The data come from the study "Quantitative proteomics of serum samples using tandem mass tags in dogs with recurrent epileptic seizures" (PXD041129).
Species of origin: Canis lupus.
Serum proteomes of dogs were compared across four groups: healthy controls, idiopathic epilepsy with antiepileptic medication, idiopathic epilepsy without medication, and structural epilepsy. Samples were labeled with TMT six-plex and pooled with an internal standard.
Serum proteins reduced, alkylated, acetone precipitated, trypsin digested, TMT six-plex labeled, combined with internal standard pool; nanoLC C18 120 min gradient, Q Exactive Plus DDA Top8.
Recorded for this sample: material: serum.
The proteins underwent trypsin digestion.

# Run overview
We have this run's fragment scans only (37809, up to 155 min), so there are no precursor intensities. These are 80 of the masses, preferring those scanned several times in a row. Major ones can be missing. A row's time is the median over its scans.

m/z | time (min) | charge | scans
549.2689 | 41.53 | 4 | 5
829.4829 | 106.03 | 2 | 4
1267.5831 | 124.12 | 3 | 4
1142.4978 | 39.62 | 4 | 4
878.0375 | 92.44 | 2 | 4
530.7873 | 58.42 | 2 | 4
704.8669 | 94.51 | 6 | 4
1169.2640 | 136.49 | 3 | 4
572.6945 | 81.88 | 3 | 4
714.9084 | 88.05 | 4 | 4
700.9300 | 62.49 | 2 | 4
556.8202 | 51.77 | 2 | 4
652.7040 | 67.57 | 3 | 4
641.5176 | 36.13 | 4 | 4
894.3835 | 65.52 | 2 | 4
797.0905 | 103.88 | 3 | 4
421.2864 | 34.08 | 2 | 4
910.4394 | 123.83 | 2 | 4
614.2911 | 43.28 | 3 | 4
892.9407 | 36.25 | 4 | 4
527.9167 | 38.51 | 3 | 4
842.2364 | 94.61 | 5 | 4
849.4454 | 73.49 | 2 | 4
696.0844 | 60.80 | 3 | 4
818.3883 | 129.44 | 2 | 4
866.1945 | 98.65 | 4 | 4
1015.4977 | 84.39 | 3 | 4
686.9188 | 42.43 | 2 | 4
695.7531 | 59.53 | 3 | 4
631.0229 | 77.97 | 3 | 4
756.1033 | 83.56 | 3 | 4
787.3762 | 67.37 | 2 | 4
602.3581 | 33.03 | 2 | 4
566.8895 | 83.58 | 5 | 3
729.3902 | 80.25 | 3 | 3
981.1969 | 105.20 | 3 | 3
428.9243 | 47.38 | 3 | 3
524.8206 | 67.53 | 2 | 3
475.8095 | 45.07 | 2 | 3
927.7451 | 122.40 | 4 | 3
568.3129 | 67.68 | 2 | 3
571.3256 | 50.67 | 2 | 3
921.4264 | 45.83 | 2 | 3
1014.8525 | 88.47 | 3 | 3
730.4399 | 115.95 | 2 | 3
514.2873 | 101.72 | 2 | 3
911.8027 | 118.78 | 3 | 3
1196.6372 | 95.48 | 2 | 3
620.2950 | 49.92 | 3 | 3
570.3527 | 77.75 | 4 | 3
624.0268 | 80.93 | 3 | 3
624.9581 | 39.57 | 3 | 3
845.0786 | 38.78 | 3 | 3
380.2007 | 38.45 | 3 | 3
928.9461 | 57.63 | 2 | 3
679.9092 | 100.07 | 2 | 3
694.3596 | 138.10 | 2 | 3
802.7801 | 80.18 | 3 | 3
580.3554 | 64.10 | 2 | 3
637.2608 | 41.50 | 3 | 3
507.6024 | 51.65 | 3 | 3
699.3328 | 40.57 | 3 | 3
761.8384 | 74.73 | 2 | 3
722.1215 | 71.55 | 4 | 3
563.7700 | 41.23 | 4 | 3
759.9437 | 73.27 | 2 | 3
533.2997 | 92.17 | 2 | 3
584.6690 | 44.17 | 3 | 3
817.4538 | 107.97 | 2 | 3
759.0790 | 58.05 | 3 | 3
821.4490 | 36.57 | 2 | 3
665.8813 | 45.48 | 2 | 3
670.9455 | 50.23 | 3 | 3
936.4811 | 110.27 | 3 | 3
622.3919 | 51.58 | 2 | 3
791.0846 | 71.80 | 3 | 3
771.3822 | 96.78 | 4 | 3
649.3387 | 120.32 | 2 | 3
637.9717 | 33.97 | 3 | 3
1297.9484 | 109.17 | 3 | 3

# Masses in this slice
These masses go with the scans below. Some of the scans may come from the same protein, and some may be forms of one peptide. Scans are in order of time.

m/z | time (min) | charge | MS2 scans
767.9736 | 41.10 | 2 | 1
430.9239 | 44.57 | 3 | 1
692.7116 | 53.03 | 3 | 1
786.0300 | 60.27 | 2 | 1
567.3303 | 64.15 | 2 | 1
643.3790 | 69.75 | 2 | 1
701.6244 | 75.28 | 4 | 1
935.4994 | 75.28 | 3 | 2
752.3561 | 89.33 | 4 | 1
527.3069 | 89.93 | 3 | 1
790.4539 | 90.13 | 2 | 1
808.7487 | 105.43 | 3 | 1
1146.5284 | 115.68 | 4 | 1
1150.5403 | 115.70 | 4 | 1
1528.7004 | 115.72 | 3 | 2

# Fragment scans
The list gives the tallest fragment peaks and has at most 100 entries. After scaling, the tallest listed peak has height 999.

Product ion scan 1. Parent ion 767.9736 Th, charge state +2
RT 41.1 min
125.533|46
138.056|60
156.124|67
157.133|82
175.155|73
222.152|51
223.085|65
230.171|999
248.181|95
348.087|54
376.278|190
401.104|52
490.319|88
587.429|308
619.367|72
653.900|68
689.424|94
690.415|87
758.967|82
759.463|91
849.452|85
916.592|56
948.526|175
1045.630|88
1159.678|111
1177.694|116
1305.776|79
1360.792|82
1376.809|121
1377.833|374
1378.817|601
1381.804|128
Leading candidate: (tmt)-K(tmt)VTEENK(tmt) (fair)
Source protein: Thrombospondin-1 (THBS1, A0A8I3PPU8), if the peptide is right
Matched peaks:
y1	376.278
y2	490.319
y3	619.367
y5	849.452
y6	948.526
b1	587.429
b4	916.592
b5	1045.630
b6	1159.678
p-H2O^2	758.967
p-NH3^2	759.463
tag ion	230.171

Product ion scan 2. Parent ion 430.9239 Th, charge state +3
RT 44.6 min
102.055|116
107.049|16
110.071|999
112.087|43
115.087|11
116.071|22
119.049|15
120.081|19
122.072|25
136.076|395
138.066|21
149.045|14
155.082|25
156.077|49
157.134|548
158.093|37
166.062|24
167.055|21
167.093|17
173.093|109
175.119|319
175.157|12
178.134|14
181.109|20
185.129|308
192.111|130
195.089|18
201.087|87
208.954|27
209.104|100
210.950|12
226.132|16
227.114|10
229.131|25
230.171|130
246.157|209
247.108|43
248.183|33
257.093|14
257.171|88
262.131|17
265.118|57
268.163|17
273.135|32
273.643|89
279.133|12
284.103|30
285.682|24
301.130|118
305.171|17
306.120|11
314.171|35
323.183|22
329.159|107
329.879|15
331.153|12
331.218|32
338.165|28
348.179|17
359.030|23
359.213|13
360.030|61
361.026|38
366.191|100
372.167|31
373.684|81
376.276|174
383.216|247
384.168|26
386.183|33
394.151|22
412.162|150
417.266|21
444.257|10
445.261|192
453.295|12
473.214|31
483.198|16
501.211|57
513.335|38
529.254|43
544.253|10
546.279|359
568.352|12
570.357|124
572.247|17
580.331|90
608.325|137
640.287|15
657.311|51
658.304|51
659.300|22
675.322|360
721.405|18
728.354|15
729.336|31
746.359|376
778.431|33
Leading candidate: (tmt)-TNYIGHK(tmt) (firm)
Source protein: Thrombospondin-1 (THBS1, A0A8I3PPU8)
Matched peaks:
y1	376.276
y2	513.335
y2^2	257.171
y3	570.357
y3^2	285.682
b1	331.218
b2	445.261
b3	608.325
b4	721.405
b5	778.431
a2	417.266
a3	580.331
immonium H	110.071
immonium Y	136.076
tag ion	230.171

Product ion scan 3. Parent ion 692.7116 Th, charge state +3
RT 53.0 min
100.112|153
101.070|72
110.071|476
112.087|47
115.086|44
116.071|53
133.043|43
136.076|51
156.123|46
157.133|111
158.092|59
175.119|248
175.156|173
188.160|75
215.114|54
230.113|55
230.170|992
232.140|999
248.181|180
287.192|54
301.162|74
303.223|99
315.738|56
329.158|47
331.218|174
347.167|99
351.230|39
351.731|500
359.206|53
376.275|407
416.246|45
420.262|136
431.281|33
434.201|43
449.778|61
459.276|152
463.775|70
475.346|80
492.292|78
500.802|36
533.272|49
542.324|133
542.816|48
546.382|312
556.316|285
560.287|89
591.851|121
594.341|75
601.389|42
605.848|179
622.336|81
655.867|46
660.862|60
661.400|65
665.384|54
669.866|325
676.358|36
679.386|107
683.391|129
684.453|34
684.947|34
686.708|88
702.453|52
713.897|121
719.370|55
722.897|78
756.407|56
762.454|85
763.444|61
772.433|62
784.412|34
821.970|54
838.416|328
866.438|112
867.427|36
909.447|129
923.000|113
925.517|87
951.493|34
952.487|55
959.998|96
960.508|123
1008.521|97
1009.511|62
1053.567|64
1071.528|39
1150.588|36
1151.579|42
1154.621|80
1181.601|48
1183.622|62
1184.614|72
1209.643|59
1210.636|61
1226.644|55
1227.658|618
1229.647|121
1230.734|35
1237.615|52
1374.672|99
Leading candidate: (tmt)-K(tmt)DHSGQVFSVVSN(deam)GR (firm)
Source protein: Thrombospondin-1 (THBS1, A0A8I3PPU8)
Matched peaks:
y1	175.119
y2	232.140
y3	347.167
y4	434.201
y5	533.272
y7	719.370
y8	866.438
y11	1150.588
y12	1237.615
y13	1374.672
b2	702.453
b2^2	351.731
b3^2	420.262
b4^2	463.775
b5^2	492.292
b6^2	556.316
b7^2	605.848
b8^2	679.386
b9^2	722.897
b10^2	772.433
b11^2	821.970
b13^2	923.000
y1-NH3	158.092
y2-NH3	215.114
y3-H2O	329.158
b2-H2O	684.453
b9-H2O^2	713.897
p-H2O^3	686.708
immonium Q	101.070
immonium H	110.071
immonium R-NH3	112.087
tag ion	230.170

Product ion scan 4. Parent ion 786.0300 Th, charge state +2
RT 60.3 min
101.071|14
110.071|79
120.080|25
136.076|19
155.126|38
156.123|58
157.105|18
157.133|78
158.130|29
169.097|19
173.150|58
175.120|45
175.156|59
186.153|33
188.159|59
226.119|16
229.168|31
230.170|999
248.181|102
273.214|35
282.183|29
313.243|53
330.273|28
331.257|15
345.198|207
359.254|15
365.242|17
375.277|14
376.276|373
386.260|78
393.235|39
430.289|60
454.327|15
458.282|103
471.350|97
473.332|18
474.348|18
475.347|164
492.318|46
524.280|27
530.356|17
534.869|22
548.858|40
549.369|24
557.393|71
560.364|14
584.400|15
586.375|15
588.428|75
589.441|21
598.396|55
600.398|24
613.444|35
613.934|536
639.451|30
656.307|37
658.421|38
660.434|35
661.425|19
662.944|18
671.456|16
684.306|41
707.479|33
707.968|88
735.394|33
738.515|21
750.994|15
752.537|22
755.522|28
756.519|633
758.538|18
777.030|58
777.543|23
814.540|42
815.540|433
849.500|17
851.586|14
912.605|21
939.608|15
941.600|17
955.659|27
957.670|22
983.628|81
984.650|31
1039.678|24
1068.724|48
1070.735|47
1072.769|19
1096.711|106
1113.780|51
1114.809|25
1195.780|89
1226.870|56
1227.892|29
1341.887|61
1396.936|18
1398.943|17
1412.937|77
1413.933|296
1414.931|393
Leading candidate: (tmt)-DLK(tmt)PAIVK(tmt) (firm)
Source protein: Alpha-2-macroglobulin (A2M, A0A8C0PDB0)
Matched peaks:
y1	376.276
y2	475.347
y3	588.428
y5	756.519
y6	1113.780
y6^2	557.393
y7	1226.870
y7^2	613.934
b1	345.198
b2	458.282
b3	815.540
b5	983.628
b5^2	492.318
b6	1096.711
b6^2	548.858
b7	1195.780
b7^2	598.396
y1-NH3	359.254
a2	430.289
a6	1068.724
p-H2O^2	777.030
internal PA	169.097
internal PAI	282.183
internal LK(tmt)	471.350
tag ion	230.170

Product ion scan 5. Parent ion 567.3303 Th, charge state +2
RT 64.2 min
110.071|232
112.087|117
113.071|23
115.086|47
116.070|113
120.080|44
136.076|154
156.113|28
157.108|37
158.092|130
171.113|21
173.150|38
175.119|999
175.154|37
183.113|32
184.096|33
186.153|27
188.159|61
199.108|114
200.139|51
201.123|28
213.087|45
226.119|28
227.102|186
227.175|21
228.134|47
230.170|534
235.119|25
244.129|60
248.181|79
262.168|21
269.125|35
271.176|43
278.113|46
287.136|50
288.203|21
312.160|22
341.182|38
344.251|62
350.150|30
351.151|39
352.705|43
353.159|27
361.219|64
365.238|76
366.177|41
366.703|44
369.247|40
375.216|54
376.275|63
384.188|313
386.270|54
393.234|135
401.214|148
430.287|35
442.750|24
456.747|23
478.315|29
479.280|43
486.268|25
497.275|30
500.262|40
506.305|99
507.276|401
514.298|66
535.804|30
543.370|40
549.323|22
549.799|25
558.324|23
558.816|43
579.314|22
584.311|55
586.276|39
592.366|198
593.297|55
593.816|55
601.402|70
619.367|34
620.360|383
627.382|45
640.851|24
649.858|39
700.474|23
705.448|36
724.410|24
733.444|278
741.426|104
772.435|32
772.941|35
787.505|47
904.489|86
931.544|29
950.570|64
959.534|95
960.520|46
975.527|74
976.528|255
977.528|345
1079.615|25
Leading candidate: (tmt)-YNILPER (good)
Source protein: Alpha-2-macroglobulin (A2M, A0A8C0PDB0)
Matched peaks:
y1	175.119
y3	401.214
y4	514.298
y5	627.382
y6	741.426
b1	393.234
b2	507.276
b3	620.360
b4	733.444
b6	959.534
y1-H2O	157.108
y1-NH3	158.092
y2-NH3	287.136
y3-NH3	384.188
y4-NH3	497.275
a1	365.238
a2	479.280
a3	592.366
a4	705.448
a6	931.544
p-H2O^2	558.324
p-NH3^2	558.816
internal PE-CO	199.108
internal NI-CO	200.139
internal PE	227.102
internal IL	227.175
internal NI	228.134
immonium R-NH3	112.087
immonium Y	136.076
tag ion	230.170
Probable co-eluting peptide: (tmt)-RHPEYSVSLLLR, charge 3, m/z 567.00; its peaks: y2 288.203, y5 601.402, y6 700.474, y7 787.505, y8 950.570, y9 1079.615

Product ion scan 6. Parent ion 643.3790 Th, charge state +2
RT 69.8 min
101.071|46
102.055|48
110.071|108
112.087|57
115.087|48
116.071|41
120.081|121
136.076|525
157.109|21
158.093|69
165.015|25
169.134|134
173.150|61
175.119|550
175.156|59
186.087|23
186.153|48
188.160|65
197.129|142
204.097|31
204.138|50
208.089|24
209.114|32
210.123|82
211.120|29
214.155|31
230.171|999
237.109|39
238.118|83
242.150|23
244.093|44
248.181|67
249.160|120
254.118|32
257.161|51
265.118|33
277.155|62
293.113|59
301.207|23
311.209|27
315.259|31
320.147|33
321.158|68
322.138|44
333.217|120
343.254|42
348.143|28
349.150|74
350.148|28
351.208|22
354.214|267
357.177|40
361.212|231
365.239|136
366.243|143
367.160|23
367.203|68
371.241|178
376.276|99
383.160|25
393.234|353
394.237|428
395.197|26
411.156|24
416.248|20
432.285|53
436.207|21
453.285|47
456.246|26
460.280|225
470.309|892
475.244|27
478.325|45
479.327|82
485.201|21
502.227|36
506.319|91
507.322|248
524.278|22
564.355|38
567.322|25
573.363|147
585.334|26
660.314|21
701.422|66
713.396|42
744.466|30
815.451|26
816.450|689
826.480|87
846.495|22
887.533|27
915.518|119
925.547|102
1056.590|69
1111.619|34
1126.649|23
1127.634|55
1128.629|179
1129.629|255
Leading candidate: (tmt)-MVLQDVPVR (firm)
Source protein: Alpha-2-macroglobulin (A2M, A0A8C0PDB0)
Matched peaks:
y1	175.119
y3	371.241
y4	470.309
y5	585.334
y6	713.396
y7	826.480
y8	925.547
b1	361.212
b2	460.280
b3	573.363
b4	701.422
b5	816.450
b6	915.518
y1-H2O	157.109
y1-NH3	158.093
y2-NH3	257.161
y3-NH3	354.214
y4-NH3	453.285
y5-H2O	567.322
a1	333.217
a2	432.285
internal LQD	357.177
internal VLQD	456.246
immonium Q	101.071
immonium R-NH3	112.087
tag ion	230.171

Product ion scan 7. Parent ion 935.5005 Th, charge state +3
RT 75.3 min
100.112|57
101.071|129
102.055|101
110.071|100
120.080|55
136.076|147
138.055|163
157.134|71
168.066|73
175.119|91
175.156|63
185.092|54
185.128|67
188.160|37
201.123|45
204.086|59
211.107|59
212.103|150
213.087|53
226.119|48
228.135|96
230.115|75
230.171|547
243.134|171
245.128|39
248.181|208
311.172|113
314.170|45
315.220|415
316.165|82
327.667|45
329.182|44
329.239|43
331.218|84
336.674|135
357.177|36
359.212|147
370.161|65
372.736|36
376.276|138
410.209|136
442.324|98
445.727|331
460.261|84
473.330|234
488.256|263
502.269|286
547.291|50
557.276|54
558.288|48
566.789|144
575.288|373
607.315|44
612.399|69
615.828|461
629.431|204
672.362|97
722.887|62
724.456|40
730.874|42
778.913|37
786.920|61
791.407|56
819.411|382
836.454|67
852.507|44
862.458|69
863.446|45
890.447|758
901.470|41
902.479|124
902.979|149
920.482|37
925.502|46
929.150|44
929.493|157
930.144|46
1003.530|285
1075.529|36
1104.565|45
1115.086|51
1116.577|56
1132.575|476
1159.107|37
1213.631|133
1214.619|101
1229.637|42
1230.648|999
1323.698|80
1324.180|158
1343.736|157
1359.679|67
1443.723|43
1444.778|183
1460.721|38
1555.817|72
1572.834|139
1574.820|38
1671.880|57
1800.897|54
Leading candidate: (tmt)-EESPFALEVQTLPQTC(cam)DRPK(tmt) via the M+1 peak (firm)
Source protein: Alpha-2-macroglobulin (A2M, A0A8C0PDB0)
Matched peaks:
y1	376.276
y2	473.330
y3	629.431
y3^2	315.220
y4^2	372.736
y8	1230.648
y8^2	615.828
y9	1343.736
y9^2	672.362
y10	1444.778
y10^2	722.887
y11	1572.834
y11^2	786.920
y12	1671.880
y12^2	836.454
y17^2	1115.086
b1	359.212
b2	488.256
b3	575.288
b5	819.411
b6	890.447
b7	1003.530
b8	1132.575
b10	1359.679
b19^2	1214.619
y3-NH3	612.399
y7-NH3	1116.577
y7-H2O^2	558.288
y8-NH3^2	607.315
b3-H2O	557.276
b9-H2O	1213.631
b11-NH3	1443.723
b12-H2O	1555.817
a1	331.218
a2	460.261
a3	547.291
p-H2O^3	929.150
p-NH3^3	929.493
internal AL-CO	157.134
internal SP	185.092
internal AL	185.128
internal QT-H2O	212.103
internal PQ	226.119
internal VQ	228.135
internal QT	230.115
internal LE	243.134
internal PF	245.128
internal VQT-H2O	311.172
internal ALE	314.170
internal PFA	316.165
internal VQT	329.182
internal EVQ	357.177
immonium Q	101.071
immonium E	102.055
immonium F	120.080
tag ion	230.171

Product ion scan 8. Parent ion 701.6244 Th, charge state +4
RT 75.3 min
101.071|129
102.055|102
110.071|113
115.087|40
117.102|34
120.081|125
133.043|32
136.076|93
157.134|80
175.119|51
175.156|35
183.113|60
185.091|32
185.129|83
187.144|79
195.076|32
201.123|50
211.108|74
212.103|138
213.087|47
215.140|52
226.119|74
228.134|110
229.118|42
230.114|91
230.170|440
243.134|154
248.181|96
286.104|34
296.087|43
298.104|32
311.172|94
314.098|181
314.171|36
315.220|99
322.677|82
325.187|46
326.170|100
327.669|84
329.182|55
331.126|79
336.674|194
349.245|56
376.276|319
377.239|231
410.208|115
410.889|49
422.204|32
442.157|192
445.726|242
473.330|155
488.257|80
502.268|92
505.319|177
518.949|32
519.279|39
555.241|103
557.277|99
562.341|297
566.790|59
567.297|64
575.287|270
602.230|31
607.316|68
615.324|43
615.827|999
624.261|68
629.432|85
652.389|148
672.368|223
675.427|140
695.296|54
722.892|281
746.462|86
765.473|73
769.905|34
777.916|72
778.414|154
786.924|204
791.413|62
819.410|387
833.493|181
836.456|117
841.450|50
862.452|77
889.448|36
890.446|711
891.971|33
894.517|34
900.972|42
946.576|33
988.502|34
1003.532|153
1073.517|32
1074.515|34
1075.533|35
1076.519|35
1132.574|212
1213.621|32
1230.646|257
Leading candidate: (tmt)-EESPFALEVQTLPQTC(cam)DRPK(tmt) (firm)
Source protein: Alpha-2-macroglobulin (A2M, A0A8C0PDB0)
Matched peaks:
y1	376.276
y2	473.330
y3	629.432
y3^2	315.220
y7^2	567.297
y8	1230.646
y8^2	615.827
y8^3	410.889
y9^2	672.368
y10^2	722.892
y11^2	786.924
y12^2	836.456
y13^2	900.972
b2	488.257
b3	575.287
b5	819.410
b6	890.446
b7	1003.532
b8	1132.574
y6-NH3	988.502
y8-NH3^2	607.316
y11-H2O^2	777.916
y11-NH3^2	778.414
y13-H2O^2	891.971
b3-H2O	557.277
b9-H2O	1213.621
a5	791.413
a6	862.452
internal AL-CO	157.134
internal SP	185.091
internal AL	185.129
internal TL-CO	187.144
internal EV-CO	201.123
internal EV-H2O	211.108
internal QT-H2O	212.103
internal TL	215.140
internal PQ	226.119
internal VQ	228.134
internal EV	229.118
internal QT	230.114
internal LE	243.134
internal VQT-H2O	311.172
internal ALE	314.171
internal VQT	329.182
immonium Q	101.071
immonium E	102.055
immonium F	120.081
immonium C(cam)	133.043
tag ion	230.170

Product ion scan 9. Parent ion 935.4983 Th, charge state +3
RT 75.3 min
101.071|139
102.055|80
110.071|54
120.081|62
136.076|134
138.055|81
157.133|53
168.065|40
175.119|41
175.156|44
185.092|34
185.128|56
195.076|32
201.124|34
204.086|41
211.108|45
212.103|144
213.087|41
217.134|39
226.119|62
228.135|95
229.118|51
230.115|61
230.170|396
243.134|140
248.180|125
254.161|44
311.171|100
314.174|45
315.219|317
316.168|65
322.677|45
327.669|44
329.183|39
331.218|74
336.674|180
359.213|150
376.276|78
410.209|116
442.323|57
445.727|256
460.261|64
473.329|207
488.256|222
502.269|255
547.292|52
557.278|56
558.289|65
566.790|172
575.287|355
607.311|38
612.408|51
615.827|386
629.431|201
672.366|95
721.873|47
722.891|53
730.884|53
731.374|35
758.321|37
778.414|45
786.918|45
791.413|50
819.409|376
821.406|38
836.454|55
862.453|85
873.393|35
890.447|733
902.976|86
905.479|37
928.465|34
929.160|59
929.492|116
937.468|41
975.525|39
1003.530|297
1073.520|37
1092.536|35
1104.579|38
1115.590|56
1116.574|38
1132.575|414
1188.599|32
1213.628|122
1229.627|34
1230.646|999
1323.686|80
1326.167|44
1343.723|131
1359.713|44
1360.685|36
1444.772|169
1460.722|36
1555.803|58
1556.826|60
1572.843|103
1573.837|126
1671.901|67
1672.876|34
Leading candidate: (tmt)-EESPFALEVQTLPQTC(cam)DRPK(tmt) via the M+1 peak (firm)
Source protein: Alpha-2-macroglobulin (A2M, A0A8C0PDB0)
Matched peaks:
y1	376.276
y2	473.329
y3	629.431
y3^2	315.219
y8	1230.646
y8^2	615.827
y9	1343.723
y9^2	672.366
y10	1444.772
y10^2	722.891
y11	1572.843
y11^2	786.918
y12	1671.901
y12^2	836.454
b1	359.213
b2	488.256
b3	575.287
b5	819.409
b6	890.447
b7	1003.530
b8	1132.575
b10	1359.713
b12	1573.837
y3-NH3	612.408
y7-H2O	1115.590
y7-NH3	1116.574
y8-NH3^2	607.311
y11-NH3^2	778.414
b3-H2O	557.278
b9-H2O	1213.628
a1	331.218
a2	460.261
a3	547.292
a5	791.413
a6	862.453
a8	1104.579
p-H2O^3	929.160
p-NH3^3	929.492
internal AL-CO	157.133
internal SP	185.092
internal AL	185.128
internal EV-CO	201.124
internal EV-H2O	211.108
internal QT-H2O	212.103
internal PQ	226.119
internal VQ	228.135
internal EV	229.118
internal QT	230.115
internal LE	243.134
internal RP	254.161
internal VQT-H2O	311.171
internal PFA	316.168
internal VQT	329.183
internal PFALE	558.289
internal PQTC(cam)DR	758.321
immonium Q	101.071
immonium E	102.055
immonium F	120.081
tag ion	230.170

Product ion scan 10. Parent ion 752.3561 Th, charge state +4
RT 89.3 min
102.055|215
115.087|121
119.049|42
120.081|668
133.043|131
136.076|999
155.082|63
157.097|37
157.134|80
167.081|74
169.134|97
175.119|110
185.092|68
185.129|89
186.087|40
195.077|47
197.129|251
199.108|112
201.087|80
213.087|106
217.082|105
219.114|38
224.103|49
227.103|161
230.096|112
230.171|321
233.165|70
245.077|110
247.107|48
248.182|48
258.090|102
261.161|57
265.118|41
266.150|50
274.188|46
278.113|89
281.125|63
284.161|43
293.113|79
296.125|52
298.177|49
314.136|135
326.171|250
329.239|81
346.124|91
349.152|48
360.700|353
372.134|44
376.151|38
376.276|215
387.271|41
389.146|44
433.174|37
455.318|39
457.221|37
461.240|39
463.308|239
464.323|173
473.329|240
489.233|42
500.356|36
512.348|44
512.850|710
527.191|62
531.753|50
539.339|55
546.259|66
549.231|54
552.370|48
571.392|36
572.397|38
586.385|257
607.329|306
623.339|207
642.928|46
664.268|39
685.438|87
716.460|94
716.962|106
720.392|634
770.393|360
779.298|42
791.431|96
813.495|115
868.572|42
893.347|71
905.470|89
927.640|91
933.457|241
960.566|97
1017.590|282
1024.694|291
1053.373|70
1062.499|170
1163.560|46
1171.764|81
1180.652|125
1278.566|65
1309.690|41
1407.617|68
Leading candidate: (tmt)-VYDYYETDEFAIAEYNAPC(cam)SK(tmt) (firm)
Source protein: Alpha-2-macroglobulin (A2M, A0A8C0PDB0)
Matched peaks:
y1	376.276
y2	463.308
y3	623.339
y4	720.392
y4^2	360.700
y5	791.431
y6	905.470
b1	329.239
b3	607.329
b4	770.393
b5	933.457
b6	1062.499
b8	1278.566
b9	1407.617
internal ETD	346.124
internal YNA	349.152
internal EFAI	461.240
immonium E	102.055
immonium F	120.081
immonium C(cam)	133.043
immonium Y	136.076
tag ion	230.171

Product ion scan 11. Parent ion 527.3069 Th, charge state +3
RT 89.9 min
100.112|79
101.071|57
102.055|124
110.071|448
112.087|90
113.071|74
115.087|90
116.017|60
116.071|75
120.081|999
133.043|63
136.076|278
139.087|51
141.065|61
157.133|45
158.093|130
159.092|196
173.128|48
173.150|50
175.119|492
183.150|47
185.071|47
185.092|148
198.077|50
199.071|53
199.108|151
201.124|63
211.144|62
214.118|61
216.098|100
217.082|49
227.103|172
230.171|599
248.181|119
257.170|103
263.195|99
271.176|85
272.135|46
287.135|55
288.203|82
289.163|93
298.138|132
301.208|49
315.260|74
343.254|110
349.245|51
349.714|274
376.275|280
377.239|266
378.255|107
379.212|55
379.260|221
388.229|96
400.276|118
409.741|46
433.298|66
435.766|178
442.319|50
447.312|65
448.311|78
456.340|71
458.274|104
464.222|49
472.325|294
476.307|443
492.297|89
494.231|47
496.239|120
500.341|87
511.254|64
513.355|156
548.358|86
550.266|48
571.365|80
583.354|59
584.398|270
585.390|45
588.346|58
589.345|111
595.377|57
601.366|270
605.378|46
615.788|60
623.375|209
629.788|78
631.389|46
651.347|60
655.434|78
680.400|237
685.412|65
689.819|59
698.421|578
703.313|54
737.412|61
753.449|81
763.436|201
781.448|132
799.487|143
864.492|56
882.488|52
Leading candidate: (tmt)-FVFGTTPEAILR (firm)
Source protein: Thrombospondin-1 (THBS1, A0A8I3PPU8)
Matched peaks:
y1	175.119
y2	288.203
y4	472.325
y5	601.366
y6	698.421
y6^2	349.714
b1	377.239
b2	476.307
b3	623.375
b4	680.400
b5	781.448
b6	882.488
y1-NH3	158.093
y2-NH3	271.176
y5-H2O	583.354
b5-H2O	763.436
a1	349.245
a2	448.311
a3	595.377
a5	753.449
internal PEA	298.138
immonium E	102.055
immonium R-NH3	112.087
immonium F	120.081
tag ion	230.171

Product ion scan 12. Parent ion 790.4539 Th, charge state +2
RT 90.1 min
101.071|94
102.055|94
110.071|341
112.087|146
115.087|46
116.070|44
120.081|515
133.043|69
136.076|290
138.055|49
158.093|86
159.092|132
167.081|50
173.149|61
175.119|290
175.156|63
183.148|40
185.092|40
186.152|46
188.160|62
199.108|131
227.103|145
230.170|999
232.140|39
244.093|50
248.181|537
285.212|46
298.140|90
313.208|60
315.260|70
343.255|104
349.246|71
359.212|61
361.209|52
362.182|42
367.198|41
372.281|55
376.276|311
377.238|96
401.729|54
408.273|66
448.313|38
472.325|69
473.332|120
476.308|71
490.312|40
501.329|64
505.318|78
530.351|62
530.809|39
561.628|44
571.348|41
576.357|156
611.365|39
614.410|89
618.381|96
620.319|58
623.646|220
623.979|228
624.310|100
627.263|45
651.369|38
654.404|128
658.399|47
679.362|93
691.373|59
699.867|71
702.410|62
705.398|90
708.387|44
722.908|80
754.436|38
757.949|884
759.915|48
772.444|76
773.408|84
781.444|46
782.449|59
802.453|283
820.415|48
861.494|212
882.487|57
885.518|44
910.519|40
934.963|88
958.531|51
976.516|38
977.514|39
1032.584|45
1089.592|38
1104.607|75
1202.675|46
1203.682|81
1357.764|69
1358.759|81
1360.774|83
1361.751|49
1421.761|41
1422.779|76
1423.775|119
The same neutral mass as scan 11, in a different charge state and at about the same time. Recurring here: scan 11's b1, b2, b5, b6, y1 and y4.
Leading candidate: (tmt)-FVFGTTPEAILR (good)
Source protein: Thrombospondin-1 (THBS1, A0A8I3PPU8)
Matched peaks:
y1	175.119
y4	472.325
y10	1104.607
y11	1203.682
b1	377.238
b2	476.308
b5	781.444
b6	882.487
y1-NH3	158.093
a1	349.246
a2	448.313
immonium E	102.055
immonium R-NH3	112.087
immonium F	120.081
tag ion	230.170

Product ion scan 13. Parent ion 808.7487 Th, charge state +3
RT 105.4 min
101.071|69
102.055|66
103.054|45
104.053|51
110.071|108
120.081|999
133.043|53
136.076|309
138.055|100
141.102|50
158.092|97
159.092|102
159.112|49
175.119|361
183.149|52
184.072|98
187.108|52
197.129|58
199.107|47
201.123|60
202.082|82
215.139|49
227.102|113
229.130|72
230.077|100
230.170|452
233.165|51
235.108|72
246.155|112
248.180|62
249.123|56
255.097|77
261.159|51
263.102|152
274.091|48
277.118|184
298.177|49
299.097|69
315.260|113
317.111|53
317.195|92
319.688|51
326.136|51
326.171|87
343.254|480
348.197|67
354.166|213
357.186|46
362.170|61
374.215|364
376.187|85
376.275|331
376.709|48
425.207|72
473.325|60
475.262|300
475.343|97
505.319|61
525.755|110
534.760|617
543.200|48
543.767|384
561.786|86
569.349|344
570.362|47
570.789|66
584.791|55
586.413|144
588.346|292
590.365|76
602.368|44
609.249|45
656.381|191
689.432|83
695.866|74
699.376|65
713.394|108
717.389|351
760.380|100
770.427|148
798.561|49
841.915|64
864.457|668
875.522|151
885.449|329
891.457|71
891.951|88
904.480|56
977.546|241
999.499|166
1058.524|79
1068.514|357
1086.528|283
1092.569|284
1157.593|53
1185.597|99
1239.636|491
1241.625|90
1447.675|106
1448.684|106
Leading candidate: (tmt)-LPESGGDNSVFDIFELTGAAR (firm)
Source protein: Thrombospondin-1 (THBS1, A0A8I3PPU8)
Matched peaks:
y1	175.119
y2	246.155
y3	317.195
y4	374.215
y5	475.262
y6	588.346
y7	717.389
y8	864.457
y9	977.546
y10	1092.569
y11	1239.636
b1	343.254
b3	569.349
b4	656.381
b6	770.427
b7	885.449
b8	999.499
b9	1086.528
b10	1185.597
y1-NH3	158.092
y2-NH3	229.130
y4-NH3	357.186
y7-H2O	699.376
b9-H2O	1068.514
a1	315.260
a9	1058.524
a10	1157.593
internal SV-CO	159.112
internal NS-H2O	184.072
internal SV	187.108
internal LT-H2O	197.129
internal PE-CO	199.107
internal NS	202.082
internal LT	215.139
internal PE	227.102
internal DN	230.077
internal IF-CO	233.165
internal FD-CO	235.108
internal FE-CO	249.123
internal IF	261.159
internal FD	263.102
internal FE	277.118
internal DNS-H2O	299.097
internal DNS	317.111
internal VFD	362.170
internal FDI	376.187
immonium E	102.055
immonium F	120.081
tag ion	230.170

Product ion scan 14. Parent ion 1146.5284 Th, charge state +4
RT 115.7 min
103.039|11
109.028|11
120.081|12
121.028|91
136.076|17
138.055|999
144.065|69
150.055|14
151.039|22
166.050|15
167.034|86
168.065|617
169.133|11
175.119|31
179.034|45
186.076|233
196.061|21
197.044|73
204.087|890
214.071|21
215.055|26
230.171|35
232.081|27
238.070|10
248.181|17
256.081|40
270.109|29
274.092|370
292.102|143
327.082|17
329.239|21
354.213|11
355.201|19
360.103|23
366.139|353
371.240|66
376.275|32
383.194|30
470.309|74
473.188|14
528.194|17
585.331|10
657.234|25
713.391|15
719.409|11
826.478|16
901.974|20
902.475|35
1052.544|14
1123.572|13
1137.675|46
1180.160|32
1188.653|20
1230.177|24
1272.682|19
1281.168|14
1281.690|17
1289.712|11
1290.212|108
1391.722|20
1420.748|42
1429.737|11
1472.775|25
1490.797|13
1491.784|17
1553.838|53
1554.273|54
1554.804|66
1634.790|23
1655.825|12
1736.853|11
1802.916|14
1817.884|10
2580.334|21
Leading candidate: (tmt)-VTN(HexNAc4Hex5NeuAc2)QTLSLSFMVLQDVPVR via the M+2 peak (good)
Source protein: Alpha-2-macroglobulin (A2M, A0A8C0PDB0)
Matched peaks:
y1	175.119
y3	371.240
y4	470.309
y5	585.331
y6	713.391
y7	826.478
y13	1490.797
b1	329.239
y3-NH3	354.213
y11-H2O	1272.682
y13-H2O	1472.775
oxonium HexNAc fragment	138.055
oxonium HexNAc fragment	144.065
oxonium HexNAc-2H2O	168.065
oxonium HexNAc-H2O	186.076
oxonium HexNAc	204.087
oxonium NeuAc-H2O	274.092
oxonium NeuAc	292.102
oxonium HexHexNAc	366.139
oxonium Hex2HexNAc	528.194
oxonium HexHexNAcNeuAc	657.234
Y0^2	1188.653
Y1^2	1290.212
Y2^2	1391.722
immonium F	120.081
tag ion	230.171

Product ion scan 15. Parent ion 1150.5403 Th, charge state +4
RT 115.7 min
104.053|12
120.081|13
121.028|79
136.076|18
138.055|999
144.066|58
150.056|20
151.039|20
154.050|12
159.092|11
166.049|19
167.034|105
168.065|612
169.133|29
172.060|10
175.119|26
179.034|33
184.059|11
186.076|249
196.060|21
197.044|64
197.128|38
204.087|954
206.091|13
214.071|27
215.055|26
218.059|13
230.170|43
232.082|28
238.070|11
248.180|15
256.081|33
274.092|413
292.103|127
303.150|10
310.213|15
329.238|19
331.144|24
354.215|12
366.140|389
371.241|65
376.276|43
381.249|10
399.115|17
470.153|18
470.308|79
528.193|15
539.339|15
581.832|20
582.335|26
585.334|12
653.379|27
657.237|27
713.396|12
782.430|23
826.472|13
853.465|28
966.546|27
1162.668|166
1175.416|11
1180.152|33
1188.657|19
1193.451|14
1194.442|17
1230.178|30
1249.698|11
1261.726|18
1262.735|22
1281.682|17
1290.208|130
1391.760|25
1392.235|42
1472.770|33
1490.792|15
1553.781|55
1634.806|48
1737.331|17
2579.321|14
Leading candidate: (tmt)-VTNQTLSLSFMVLQDVPVR, glycosylated (about 2223 Da of glycan, composition uncertain) (good)
Source protein: Alpha-2-macroglobulin (A2M, A0A8C0PDB0)
Matched peaks:
y1	175.119
y3	371.241
y4	470.308
y5	585.334
y6	713.396
y7	826.472
y13	1490.792
b1	329.238
y3-NH3	354.215
oxonium HexNAc fragment	138.055
oxonium HexNAc fragment	144.066
oxonium HexNAc-2H2O	168.065
oxonium HexNAc-H2O	186.076
oxonium HexNAc	204.087
oxonium HexHexNAc	366.140
oxonium Hex2HexNAc	528.193
Y0^2	1188.657
Y1^2	1290.208
Y4^2	1553.781
Y5^2	1634.806
internal VP-CO	169.133
internal VP	197.128
immonium M	104.053
immonium F	120.081
tag ion	230.170

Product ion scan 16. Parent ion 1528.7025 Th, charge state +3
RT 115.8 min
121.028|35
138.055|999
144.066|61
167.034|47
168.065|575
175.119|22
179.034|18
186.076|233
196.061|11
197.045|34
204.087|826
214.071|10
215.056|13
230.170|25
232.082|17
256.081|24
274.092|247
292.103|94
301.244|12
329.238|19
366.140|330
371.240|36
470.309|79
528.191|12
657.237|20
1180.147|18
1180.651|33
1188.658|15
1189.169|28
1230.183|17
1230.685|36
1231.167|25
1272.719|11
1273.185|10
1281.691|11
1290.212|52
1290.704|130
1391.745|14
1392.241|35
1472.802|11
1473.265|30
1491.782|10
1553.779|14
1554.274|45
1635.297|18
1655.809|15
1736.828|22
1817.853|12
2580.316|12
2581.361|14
Leading candidate: (tmt)-VTNQTLSLSFMVLQDVPVR plus an N-glycan near 2206 Da; its composition is open, taking the precursor as the M+2 isotope peak (good)
Source protein: Alpha-2-macroglobulin (A2M, A0A8C0PDB0)
Matched peaks:
y1	175.119
y3	371.240
y4	470.309
b1	329.238
y13-H2O	1472.802
a1	301.244
oxonium HexNAc fragment	138.055
oxonium HexNAc fragment	144.066
oxonium HexNAc-2H2O	168.065
oxonium HexNAc-H2O	186.076
oxonium HexNAc	204.087
oxonium NeuAc-H2O	274.092
oxonium NeuAc	292.103
oxonium HexHexNAc	366.140
oxonium Hex2HexNAc	528.191
oxonium HexHexNAcNeuAc	657.237
Y0^2	1188.658
Y1^2	1290.212
Y2^2	1391.745
tag ion	230.170
Y0^2 13C	1189.169
Y1^2 13C	1290.704
Y2^2 13C	1392.241

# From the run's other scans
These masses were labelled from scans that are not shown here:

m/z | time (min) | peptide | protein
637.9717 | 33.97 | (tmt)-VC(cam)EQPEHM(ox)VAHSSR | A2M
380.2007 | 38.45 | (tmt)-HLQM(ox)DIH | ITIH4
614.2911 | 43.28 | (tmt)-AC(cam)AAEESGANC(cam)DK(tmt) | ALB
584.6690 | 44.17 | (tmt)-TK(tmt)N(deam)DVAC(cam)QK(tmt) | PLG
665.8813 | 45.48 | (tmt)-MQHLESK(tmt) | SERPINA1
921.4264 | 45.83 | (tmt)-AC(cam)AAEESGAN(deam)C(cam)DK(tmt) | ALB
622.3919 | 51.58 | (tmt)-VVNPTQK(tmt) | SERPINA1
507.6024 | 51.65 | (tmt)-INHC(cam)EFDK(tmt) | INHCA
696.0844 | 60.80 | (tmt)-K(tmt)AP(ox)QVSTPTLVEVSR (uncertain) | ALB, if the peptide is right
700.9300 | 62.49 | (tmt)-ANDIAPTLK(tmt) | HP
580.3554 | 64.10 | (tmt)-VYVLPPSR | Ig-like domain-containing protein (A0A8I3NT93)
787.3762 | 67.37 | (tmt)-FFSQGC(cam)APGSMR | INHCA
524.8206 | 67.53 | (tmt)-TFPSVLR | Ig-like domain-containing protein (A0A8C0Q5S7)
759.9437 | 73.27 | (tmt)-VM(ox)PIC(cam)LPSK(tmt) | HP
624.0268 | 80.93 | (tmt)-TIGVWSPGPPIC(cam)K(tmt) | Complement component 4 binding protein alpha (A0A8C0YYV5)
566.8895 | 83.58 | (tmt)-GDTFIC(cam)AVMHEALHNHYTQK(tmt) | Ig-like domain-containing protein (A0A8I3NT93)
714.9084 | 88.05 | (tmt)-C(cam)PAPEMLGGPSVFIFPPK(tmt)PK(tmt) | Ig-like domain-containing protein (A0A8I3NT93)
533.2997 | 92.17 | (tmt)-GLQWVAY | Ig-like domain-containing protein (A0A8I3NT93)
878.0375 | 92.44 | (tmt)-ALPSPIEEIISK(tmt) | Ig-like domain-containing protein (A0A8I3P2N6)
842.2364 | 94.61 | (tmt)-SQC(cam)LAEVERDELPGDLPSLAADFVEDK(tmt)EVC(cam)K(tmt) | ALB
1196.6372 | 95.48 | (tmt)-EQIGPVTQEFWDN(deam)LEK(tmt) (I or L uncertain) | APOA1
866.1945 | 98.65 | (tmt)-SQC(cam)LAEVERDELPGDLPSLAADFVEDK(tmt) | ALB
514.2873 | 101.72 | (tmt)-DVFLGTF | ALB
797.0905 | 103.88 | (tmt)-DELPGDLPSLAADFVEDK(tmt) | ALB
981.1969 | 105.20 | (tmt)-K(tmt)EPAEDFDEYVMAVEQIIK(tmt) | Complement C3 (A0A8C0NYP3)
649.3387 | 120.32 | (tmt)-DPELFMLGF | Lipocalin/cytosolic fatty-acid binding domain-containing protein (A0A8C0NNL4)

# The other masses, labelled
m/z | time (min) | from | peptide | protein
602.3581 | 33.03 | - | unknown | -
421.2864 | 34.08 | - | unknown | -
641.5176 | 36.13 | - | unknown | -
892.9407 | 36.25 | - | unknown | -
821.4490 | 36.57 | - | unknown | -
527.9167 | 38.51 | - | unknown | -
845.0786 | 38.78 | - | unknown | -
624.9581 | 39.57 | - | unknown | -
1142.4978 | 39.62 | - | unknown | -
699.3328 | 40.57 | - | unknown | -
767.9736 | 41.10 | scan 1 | (tmt)-K(tmt)VTEENK(tmt) (uncertain) | THBS1, if the peptide is right
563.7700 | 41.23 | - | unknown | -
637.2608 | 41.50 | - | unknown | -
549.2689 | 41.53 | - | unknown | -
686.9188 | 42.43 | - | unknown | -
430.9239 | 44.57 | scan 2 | (tmt)-TNYIGHK(tmt) | THBS1
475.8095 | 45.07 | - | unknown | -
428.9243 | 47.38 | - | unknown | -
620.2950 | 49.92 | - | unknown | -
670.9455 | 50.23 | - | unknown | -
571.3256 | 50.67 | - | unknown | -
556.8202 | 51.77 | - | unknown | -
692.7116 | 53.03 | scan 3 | (tmt)-K(tmt)DHSGQVFSVVSN(deam)GR | THBS1
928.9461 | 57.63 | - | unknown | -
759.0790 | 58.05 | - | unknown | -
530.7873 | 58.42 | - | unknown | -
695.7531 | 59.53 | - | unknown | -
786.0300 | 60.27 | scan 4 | (tmt)-DLK(tmt)PAIVK(tmt) | A2M
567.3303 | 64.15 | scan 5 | (tmt)-YNILPER | A2M
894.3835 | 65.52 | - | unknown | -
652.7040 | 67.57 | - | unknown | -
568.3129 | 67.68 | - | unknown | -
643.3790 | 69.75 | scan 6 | (tmt)-MVLQDVPVR | A2M
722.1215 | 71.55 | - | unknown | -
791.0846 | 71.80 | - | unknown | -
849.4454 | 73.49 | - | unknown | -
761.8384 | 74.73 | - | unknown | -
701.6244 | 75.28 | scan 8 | (tmt)-EESPFALEVQTLPQTC(cam)DRPK(tmt) | A2M
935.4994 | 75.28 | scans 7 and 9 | (tmt)-EESPFALEVQTLPQTC(cam)DRPK(tmt) via the M+1 peak | A2M
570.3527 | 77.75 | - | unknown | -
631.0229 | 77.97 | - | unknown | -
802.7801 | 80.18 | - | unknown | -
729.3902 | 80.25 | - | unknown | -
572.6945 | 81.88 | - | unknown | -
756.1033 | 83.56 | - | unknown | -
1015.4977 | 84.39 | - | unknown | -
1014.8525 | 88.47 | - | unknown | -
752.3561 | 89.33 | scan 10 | (tmt)-VYDYYETDEFAIAEYNAPC(cam)SK(tmt) | A2M
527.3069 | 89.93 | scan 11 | (tmt)-FVFGTTPEAILR | THBS1
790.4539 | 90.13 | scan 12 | (tmt)-FVFGTTPEAILR | THBS1
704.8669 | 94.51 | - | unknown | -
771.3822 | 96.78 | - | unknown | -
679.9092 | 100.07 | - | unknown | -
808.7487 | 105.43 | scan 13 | (tmt)-LPESGGDNSVFDIFELTGAAR | THBS1
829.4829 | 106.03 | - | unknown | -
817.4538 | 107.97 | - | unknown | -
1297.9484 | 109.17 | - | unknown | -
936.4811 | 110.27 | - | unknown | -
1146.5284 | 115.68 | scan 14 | (tmt)-VTN(HexNAc4Hex5NeuAc2)QTLSLSFMVLQDVPVR via the M+2 peak | A2M
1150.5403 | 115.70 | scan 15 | (tmt)-VTNQTLSLSFMVLQDVPVR, glycosylated (about 2223 Da of glycan, composition uncertain) | A2M
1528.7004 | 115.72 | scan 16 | (tmt)-VTNQTLSLSFMVLQDVPVR plus an N-glycan near 2206 Da; its composition is open, taking the precursor as the M+2 isotope peak | A2M
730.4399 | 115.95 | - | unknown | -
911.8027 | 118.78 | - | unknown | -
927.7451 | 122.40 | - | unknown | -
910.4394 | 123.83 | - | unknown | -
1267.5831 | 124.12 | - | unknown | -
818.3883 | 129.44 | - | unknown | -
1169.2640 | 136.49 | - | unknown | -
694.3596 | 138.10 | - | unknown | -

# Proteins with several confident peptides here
- Scans 2, 3, 11, 12 and 13: 4 peptides of Thrombospondin-1 (THBS1, A0A8I3PPU8). These scans cover residues 309-329, 398-412, 505-516 and 544-550 of its 1458 residues. Scan 1 may belong here too.
- Scans 4, 5, 6, 7, 8, 9, 10, 14, 15 and 16: 6 peptides of Alpha-2-macroglobulin (A2M, A0A8C0PDB0). These scans cover residues 1331-1357 and 1423-1470 of its 1475 residues.